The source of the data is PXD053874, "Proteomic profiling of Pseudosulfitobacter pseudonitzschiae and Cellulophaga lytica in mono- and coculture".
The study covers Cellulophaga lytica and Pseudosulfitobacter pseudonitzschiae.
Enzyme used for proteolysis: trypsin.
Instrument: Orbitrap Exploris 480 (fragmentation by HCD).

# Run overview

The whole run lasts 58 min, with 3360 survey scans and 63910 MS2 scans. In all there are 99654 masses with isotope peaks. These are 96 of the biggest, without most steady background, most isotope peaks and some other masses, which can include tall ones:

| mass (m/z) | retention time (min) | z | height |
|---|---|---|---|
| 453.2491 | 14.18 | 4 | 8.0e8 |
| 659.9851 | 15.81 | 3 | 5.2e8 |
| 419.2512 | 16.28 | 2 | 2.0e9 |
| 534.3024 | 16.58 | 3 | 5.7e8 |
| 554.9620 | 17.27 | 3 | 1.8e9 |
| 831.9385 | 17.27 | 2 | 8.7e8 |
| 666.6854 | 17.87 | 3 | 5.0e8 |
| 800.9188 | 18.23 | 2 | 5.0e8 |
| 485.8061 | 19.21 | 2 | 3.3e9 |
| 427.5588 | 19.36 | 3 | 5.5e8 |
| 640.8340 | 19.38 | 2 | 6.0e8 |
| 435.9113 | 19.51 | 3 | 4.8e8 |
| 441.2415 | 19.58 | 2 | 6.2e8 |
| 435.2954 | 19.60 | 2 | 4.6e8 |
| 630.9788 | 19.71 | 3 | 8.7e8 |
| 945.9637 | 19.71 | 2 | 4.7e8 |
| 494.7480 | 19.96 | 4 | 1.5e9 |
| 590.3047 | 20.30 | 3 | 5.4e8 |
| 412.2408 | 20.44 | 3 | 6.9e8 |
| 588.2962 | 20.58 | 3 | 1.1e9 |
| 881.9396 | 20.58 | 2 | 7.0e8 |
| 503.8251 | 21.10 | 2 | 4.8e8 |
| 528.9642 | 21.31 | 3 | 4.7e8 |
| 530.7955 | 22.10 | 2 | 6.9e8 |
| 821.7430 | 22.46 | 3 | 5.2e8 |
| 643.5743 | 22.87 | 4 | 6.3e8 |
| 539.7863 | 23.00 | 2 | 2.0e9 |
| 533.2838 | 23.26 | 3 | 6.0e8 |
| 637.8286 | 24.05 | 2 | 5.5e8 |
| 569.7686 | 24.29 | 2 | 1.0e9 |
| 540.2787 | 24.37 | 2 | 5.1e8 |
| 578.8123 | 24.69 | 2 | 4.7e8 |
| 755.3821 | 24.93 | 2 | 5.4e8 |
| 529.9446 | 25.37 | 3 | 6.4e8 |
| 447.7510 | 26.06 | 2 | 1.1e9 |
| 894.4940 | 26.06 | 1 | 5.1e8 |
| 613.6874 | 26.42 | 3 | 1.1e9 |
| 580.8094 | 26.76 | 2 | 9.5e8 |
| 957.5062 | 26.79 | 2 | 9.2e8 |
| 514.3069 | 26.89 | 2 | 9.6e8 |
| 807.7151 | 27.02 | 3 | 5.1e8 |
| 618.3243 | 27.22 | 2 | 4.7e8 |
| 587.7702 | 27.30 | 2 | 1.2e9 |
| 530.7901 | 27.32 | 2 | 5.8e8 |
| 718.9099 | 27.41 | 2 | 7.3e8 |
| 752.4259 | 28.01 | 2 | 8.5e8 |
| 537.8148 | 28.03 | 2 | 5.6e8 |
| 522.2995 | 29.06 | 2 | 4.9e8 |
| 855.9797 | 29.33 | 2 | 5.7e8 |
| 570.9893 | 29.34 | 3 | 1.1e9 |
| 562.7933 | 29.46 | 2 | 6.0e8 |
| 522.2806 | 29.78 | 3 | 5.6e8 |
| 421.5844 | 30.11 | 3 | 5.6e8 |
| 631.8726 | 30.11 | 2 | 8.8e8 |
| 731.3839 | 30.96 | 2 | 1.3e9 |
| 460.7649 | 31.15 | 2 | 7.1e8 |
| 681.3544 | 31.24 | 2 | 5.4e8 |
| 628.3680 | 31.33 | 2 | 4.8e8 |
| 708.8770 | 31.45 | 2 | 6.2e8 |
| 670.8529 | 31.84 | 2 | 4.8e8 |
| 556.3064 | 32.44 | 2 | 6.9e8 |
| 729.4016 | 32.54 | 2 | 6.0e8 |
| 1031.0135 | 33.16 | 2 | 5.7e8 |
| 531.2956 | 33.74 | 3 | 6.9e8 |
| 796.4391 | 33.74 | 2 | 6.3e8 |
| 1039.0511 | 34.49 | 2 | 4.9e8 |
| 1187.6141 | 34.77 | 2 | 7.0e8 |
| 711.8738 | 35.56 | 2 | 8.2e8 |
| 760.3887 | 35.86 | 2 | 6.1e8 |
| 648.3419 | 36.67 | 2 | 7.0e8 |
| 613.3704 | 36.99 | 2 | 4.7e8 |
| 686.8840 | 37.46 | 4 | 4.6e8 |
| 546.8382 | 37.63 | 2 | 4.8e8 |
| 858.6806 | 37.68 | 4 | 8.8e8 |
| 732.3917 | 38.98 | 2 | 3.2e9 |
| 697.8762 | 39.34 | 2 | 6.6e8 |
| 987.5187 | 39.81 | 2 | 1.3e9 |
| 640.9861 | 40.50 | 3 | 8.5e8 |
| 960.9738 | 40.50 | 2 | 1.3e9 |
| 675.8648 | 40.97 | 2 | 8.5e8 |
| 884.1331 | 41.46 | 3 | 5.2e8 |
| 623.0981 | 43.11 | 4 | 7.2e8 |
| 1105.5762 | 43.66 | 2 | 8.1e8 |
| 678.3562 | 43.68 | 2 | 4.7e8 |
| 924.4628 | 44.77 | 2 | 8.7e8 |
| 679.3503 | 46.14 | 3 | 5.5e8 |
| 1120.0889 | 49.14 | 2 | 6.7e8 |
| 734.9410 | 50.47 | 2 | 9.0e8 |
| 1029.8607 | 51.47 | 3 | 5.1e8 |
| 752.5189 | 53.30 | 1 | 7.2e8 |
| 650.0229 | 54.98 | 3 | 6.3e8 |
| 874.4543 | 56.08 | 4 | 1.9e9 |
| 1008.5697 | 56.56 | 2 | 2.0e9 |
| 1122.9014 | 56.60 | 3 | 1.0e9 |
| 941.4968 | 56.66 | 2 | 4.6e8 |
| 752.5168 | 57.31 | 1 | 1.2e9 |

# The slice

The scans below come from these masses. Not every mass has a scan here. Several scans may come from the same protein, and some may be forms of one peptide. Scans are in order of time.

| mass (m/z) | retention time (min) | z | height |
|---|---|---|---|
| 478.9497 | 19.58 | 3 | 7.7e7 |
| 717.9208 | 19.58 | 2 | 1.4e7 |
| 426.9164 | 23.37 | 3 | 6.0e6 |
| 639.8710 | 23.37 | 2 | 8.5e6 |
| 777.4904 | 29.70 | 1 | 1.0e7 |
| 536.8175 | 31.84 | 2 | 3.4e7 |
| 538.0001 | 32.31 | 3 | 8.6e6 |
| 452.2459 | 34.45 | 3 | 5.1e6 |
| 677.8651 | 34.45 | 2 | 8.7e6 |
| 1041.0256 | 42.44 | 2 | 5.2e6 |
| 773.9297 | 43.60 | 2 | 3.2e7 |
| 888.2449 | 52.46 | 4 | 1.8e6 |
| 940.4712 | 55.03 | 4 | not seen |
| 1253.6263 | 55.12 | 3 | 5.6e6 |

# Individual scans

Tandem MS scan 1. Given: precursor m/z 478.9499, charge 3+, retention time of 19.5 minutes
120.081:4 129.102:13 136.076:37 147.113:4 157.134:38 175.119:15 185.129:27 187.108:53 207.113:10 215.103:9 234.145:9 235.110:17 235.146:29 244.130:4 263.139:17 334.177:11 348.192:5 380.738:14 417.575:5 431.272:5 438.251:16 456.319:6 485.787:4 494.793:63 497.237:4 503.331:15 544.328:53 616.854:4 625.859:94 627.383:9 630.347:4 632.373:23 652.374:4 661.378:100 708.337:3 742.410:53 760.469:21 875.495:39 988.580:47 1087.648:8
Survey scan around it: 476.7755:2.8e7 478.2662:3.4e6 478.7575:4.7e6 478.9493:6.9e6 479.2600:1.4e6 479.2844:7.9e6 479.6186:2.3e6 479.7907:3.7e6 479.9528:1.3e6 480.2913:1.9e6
Best candidate: IAYVLDKESLKR [near certain]
Source protein: Aminotransferase (Celly_0582, F0RAM4)
Marked peaks:
y1 175.119
y4 503.331
y5 632.373
y6 760.469
y6(2+) 380.738
y7 875.495
y7(2+) 438.251
y8 988.580
y8(2+) 494.793
y9 1087.648
y9(2+) 544.328
y10(2+) 625.859
y10(3+) 417.575
y11(2+) 661.378
b2 185.129
b3 348.192
y8-18(2+) 485.787
y10-18(2+) 616.854
y11-18(2+) 652.374
a2 157.134
int AY-28 207.113
int AY 235.110
int YV-28 235.146
int DK 244.130
int YV 263.139
int AYV 334.177
imm Y 136.076

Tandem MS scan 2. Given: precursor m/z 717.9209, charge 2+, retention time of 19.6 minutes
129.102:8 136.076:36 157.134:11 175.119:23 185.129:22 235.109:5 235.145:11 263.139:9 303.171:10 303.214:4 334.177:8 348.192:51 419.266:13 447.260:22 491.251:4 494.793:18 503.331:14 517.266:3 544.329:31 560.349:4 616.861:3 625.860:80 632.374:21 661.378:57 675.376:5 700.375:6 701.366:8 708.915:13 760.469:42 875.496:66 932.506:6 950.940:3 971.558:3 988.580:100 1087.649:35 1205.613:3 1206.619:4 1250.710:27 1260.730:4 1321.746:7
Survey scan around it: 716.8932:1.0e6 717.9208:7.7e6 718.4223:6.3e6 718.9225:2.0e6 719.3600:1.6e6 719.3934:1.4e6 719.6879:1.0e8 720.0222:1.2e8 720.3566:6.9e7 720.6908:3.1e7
Same neutral mass as scan 1, in a different charge state and at about the same time. Shared peaks include scan 1's y6, y7, y8, y8(2+), y9, y9(2+), y10(2+) and y11(2+).
Best candidate: IAYVLDKESLKR [near certain]
Source protein: Aminotransferase (Celly_0582, F0RAM4)
Marked peaks:
y1 175.119
y2 303.214
y4 503.331
y5 632.374
y6 760.469
y7 875.496
y8 988.580
y8(2+) 494.793
y9 1087.649
y9(2+) 544.329
y10 1250.710
y10(2+) 625.860
y11 1321.746
y11(2+) 661.378
b2 185.129
b3 348.192
b4 447.260
b5 560.349
b6 675.376
b8 932.506
b11 1260.730
y8-17 971.558
y10-18(2+) 616.861
a2 157.134
a4 419.266
parent-18(2+) 708.915
int AY 235.109
int YV-28 235.145
int YV 263.139
int AYV 334.177
int YVLD 491.251
imm Y 136.076

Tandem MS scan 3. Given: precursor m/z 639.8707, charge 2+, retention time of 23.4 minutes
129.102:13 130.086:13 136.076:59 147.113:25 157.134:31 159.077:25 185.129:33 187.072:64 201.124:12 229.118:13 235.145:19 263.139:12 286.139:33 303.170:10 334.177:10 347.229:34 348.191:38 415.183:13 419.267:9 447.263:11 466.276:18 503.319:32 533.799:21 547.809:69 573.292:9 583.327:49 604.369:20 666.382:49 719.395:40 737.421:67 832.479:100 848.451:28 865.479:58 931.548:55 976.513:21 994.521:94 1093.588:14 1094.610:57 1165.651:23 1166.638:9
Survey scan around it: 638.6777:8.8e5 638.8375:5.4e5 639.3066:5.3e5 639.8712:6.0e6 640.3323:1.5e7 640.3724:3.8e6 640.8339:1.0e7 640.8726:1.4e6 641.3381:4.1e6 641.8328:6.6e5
Relative to scan 2, this peptide measures about 156.10 Da lighter. The peaks in common include that scan's b2, b3 and b4. Moved by the same mass: scan 2's y2 to 147.113 (y1 here), y4 to 347.229 (y3 here), y6 to 604.369 (y5 here), y7 to 719.395 (y6 here), y8 to 832.479 (y7 here).
Best candidate: IAYVLDKESLK [near certain]
Source protein: Aminotransferase (Celly_0582, F0RAM4)
Marked peaks:
y1 147.113
y3 347.229
y5 604.369
y6 719.395
y7 832.479
y8 931.548
y8(2+) 466.276
y9 1094.610
y9(2+) 547.809
y10 1165.651
y10(2+) 583.327
b2 185.129
b3 348.191
b4 447.263
y1-18 129.102
y1-17 130.086
a2 157.134
a4 419.267
int SL 201.124
int LD 229.118
int YV-28 235.145
int YV 263.139
int AYV 334.177
imm Y 136.076
Looks chimeric with: DAVEQAYGVTVK [z=2] - b2 187.072, b3 286.139, b4 415.183, y5 503.319, y6 666.382, y7 737.421, y8 865.479, y9 994.521, y10 1093.588

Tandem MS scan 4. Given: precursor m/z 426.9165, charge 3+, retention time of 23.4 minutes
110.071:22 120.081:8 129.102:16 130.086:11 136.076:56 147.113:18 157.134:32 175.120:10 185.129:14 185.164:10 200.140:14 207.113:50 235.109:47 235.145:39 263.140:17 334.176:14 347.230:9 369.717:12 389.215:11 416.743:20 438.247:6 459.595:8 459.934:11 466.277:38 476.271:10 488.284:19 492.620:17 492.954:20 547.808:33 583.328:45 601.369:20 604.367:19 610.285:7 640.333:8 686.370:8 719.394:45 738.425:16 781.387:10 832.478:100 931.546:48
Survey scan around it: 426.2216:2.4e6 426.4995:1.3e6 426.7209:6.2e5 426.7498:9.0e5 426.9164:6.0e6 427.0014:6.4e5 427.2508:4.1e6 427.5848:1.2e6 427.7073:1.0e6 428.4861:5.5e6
The same neutral mass as scan 3, in a different charge state and at about the same time. Shared peaks include that scan's y3, y5, y6, y7, y8, y8(2+), y9(2+) and y10(2+).
Best candidate: IAYVLDKESLK [near certain]
Source protein: Aminotransferase (Celly_0582, F0RAM4)
Marked peaks:
y1 147.113
y3 347.230
y4 476.271
y5 604.367
y6 719.394
y7 832.478
y7(2+) 416.743
y8 931.546
y8(2+) 466.277
y9(2+) 547.808
y10(2+) 583.328
b2 185.129
y1-18 129.102
y1-17 130.086
a2 157.134
int AY-28 207.113
int AY 235.109
int YV-28 235.145
int YV 263.140
int AYV 334.176
imm Y 136.076

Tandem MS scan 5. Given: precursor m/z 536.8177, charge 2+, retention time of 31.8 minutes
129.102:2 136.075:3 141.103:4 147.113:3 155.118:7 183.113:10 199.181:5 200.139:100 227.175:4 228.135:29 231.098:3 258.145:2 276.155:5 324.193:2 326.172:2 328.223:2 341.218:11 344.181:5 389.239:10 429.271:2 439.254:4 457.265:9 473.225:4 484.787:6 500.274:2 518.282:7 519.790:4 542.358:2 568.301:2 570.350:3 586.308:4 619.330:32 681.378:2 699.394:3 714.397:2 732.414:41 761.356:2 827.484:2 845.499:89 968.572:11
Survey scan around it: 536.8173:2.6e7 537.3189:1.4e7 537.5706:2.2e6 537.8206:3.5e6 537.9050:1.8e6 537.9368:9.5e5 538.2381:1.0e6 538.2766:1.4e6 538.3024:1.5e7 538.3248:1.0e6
Best candidate: NILITELEK [near certain]
Source protein: Aminotransferase (Celly_0582, F0RAM4)
Marked peaks:
y1 147.113
y2 276.155
y3 389.239
y4 518.282
y5 619.330
y6 732.414
y7 845.499
b2 228.135
b3 341.218
y1-18 129.102
y2-18 258.145
y4-18 500.274
y6-18 714.397
y7-18 827.484
b3-17 324.193
a2 200.139
int IL-28 199.181
int IL 227.175
int TE 231.098
int ITE-18 326.172
int LIT 328.223
int ITE 344.181
int LITE 457.265
int TELE 473.225

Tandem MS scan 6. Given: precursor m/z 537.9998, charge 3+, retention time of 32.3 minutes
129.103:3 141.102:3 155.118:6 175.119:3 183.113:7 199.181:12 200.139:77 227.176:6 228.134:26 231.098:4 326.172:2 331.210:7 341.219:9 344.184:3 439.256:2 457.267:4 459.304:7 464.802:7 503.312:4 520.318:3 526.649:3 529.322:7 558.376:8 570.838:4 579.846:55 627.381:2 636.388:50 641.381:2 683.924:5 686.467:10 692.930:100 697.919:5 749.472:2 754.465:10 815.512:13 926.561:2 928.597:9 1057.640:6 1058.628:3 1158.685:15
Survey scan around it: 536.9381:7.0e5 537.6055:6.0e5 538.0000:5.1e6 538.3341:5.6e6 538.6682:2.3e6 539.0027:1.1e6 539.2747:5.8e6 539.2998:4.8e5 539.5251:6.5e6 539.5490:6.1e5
Relative to scan 5, the neutral mass is about 539.36 Da heavier. Shared peaks include scan 5's b2 and b3. Shifted by that mass: that scan's y1 to 686.467 (y6 here), y2 to 815.512 (y7 here), y3 to 928.597 (y8 here), y4 to 1057.640 (y9 here), y5 to 1158.685 (y10 here).
Best candidate: NILITELEKVKGVR [near certain]
Source protein: Aminotransferase (Celly_0582, F0RAM4)
Marked peaks:
y1 175.119
y3 331.210
y4 459.304
y5 558.376
y6 686.467
y7 815.512
y8 928.597
y8(2+) 464.802
y9 1057.640
y9(2+) 529.322
y10 1158.685
y10(2+) 579.846
y11(2+) 636.388
y12(2+) 692.930
y13(2+) 749.472
b2 228.134
b3 341.219
y9-18(2+) 520.318
y10-18(2+) 570.838
y11-18(2+) 627.381
y12-18(2+) 683.924
a2 200.139
int IL-28 199.181
int IL 227.176
int TE 231.098
int ITE-18 326.172
int ITE 344.184
int LITE 457.267

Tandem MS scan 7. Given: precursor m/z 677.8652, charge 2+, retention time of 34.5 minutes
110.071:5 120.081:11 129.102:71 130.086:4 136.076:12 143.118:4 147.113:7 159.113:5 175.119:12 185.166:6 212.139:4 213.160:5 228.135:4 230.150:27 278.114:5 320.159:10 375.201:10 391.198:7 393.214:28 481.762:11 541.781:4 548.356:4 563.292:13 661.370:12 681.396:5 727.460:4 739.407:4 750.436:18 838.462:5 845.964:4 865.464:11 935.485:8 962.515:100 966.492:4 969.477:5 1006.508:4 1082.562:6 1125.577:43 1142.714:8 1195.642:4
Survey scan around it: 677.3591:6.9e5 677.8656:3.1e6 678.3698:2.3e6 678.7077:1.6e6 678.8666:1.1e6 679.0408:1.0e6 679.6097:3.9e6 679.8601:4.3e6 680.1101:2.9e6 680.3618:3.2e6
Best candidate: TKYPDAMLLFR [near certain]
Source protein: DNA mismatch repair protein MutS (mutS, F0RD50)
Marked peaks:
y1 175.119
y4 548.356
y6 750.436
y7 865.464
y8 962.515
y8(2+) 481.762
y9 1125.577
y9(2+) 563.292
b2 230.150
b3 393.214
b2-18 212.139
b3-18 375.201
imm F 120.081
imm Y 136.076

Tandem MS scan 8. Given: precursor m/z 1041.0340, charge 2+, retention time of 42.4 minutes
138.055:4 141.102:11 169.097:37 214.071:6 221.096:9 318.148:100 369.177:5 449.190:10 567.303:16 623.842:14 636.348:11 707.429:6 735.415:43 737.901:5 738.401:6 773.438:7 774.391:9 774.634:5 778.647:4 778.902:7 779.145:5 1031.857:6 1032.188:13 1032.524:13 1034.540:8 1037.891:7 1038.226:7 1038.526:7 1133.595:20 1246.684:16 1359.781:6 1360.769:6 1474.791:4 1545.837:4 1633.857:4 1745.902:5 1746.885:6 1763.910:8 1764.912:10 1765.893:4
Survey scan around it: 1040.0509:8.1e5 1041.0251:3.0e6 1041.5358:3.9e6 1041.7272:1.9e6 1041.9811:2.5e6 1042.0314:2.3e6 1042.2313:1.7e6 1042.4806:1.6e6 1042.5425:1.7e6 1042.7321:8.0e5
Best candidate: not identified

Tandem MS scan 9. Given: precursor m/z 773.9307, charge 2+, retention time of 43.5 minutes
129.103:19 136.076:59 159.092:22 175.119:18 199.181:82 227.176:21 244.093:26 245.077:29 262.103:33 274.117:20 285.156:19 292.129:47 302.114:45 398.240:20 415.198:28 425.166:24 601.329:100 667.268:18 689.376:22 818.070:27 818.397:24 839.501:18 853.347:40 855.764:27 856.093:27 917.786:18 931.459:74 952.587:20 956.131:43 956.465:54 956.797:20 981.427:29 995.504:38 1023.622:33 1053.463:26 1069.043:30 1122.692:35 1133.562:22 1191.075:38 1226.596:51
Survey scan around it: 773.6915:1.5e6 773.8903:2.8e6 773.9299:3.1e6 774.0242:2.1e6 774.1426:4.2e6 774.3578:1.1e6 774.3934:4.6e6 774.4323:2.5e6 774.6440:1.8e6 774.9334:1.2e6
Best candidate: AVNILKEALAVYQD [near certain]
Source protein: Aminotransferase (Celly_0582, F0RAM4)
Marked peaks:
y2 262.103
y3 425.166
b3 285.156
b4 398.240
b8 839.501
b9 952.587
b10 1023.622
b11 1122.692
y2-18 244.093
y2-17 245.077
imm Y 136.076

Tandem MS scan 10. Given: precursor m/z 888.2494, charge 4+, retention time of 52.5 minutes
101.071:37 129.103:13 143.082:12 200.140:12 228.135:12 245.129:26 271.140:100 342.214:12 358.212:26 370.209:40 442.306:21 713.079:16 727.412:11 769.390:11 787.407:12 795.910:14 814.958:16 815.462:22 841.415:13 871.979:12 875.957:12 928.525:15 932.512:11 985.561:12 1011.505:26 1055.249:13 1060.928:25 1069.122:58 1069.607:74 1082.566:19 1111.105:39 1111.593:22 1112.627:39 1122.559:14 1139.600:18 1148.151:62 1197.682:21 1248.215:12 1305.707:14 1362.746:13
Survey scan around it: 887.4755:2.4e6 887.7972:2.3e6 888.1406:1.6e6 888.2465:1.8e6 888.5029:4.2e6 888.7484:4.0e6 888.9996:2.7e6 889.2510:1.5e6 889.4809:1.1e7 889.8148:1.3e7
Best candidate: AAQVPFIVDNTVASPALLNPIEHGANLVIHSLTK [very likely]
Source protein: O-acetylhomoserine/O-acetylserine sulfhydrylase (Celly_1964, F0RD85)
Marked peaks:
y9(3+) 342.214
y15(2+) 814.958
y16(2+) 871.979
y17(2+) 928.525
y20(2+) 1069.122
y20(3+) 713.079
y21(2+) 1112.627
y22(2+) 1148.151
y23(2+) 1197.682
y24(2+) 1248.215
y26(2+) 1362.746
y30(3+) 1060.928
b2 143.082
b3 271.140
b4 370.209
b7 727.412
y1-18 129.103
int QV-28 200.140
int QV 228.135
int PF 245.129
int PFI 358.212
imm Q 101.071
y15(2+) 13C 815.462

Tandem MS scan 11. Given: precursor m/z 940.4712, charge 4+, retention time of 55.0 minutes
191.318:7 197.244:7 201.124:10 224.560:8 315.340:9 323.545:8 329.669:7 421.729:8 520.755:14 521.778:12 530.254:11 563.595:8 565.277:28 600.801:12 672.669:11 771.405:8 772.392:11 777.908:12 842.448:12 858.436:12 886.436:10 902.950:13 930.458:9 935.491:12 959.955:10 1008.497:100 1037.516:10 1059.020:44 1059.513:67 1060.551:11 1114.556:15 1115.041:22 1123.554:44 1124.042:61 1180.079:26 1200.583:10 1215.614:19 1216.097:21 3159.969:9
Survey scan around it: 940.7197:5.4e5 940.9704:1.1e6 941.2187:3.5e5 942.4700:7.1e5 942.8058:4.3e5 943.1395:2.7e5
Best candidate: LSPPTYAQIASEAALETPNSYFTNVIEEYVERR [very likely]
Source protein: Aminotransferase (Celly_0582, F0RAM4)
Marked peaks:
y12(2+) 777.908
y14(2+) 902.950
y15(2+) 959.955
y16(2+) 1008.497
y16(3+) 672.669
y17(2+) 1059.020
y18(2+) 1123.554
y19(2+) 1180.079
y20(2+) 1215.614
b2 201.124
b8 858.436
y18-18(2+) 1114.556
y18-17(2+) 1115.041
y17(2+) 13C 1059.513

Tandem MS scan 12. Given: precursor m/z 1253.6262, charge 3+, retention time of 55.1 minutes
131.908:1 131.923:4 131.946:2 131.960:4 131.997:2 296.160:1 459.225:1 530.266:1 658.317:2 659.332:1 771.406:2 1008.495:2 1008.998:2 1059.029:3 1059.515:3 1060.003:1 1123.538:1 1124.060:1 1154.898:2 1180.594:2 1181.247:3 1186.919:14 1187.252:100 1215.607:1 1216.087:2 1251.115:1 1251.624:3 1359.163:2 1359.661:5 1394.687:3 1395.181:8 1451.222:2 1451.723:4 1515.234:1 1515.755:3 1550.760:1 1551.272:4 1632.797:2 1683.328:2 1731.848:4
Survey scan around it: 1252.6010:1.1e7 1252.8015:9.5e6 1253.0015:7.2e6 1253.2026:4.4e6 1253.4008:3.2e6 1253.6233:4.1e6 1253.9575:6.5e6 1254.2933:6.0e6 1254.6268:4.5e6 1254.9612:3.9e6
The same neutral mass as scan 11, at another charge and at about the same time. Shared peaks include scan 11's y16(2+), y17(2+), y18(2+) and y20(2+).
Best candidate: LSPPTYAQIASEAALETPNSYFTNVIEEYVERR [very likely]
Source protein: Aminotransferase (Celly_0582, F0RAM4)
Marked peaks:
y16(2+) 1008.495
y17(2+) 1059.029
y18(2+) 1123.538
y20(2+) 1215.607
y21(2+) 1251.115
y23(2+) 1359.163
y24(2+) 1394.687
y25(2+) 1451.222
y26(2+) 1515.234
y27(2+) 1550.760
y31(3+) 1186.919
b6 659.332
y16(2+) 13C 1008.998
y21(2+) 13C 1251.624
y23(2+) 13C 1359.661
y24(2+) 13C 1395.181
y25(2+) 13C 1451.723

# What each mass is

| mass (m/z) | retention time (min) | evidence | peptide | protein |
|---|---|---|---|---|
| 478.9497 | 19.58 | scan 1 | IAYVLDKESLKR | Aminotransferase (F0RAM4) |
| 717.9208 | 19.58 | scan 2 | IAYVLDKESLKR | Aminotransferase (F0RAM4) |
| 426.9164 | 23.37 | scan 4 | IAYVLDKESLK | Aminotransferase (F0RAM4) |
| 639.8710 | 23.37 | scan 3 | IAYVLDKESLK | Aminotransferase (F0RAM4) |
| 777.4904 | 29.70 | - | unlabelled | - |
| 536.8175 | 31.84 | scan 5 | NILITELEK | Aminotransferase (F0RAM4) |
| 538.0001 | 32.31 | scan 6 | NILITELEKVKGVR | Aminotransferase (F0RAM4) |
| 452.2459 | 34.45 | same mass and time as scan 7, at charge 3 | TKYPDAMLLFR | mutS |
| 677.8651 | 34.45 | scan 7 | TKYPDAMLLFR | mutS |
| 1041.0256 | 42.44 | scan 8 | unlabelled | - |
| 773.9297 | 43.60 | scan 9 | AVNILKEALAVYQD | Aminotransferase (F0RAM4) |
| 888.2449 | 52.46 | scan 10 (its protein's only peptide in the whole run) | AAQVPFIVDNTVASPALLNPIEHGANLVIHSLTK | O-acetylhomoserine/O-acetylserine sulfhydrylase (F0RD85) (rests on one peptide) |
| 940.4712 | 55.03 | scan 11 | LSPPTYAQIASEAALETPNSYFTNVIEEYVERR | Aminotransferase (F0RAM4) |
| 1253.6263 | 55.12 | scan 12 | LSPPTYAQIASEAALETPNSYFTNVIEEYVERR | Aminotransferase (F0RAM4) |

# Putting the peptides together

- Scans 1, 2, 3, 4, 5, 6, 9, 11 and 12: 6 peptides of Aminotransferase (Celly_0582, F0RAM4). These scans cover residues 267-313 and 371-396 of its 396 residues.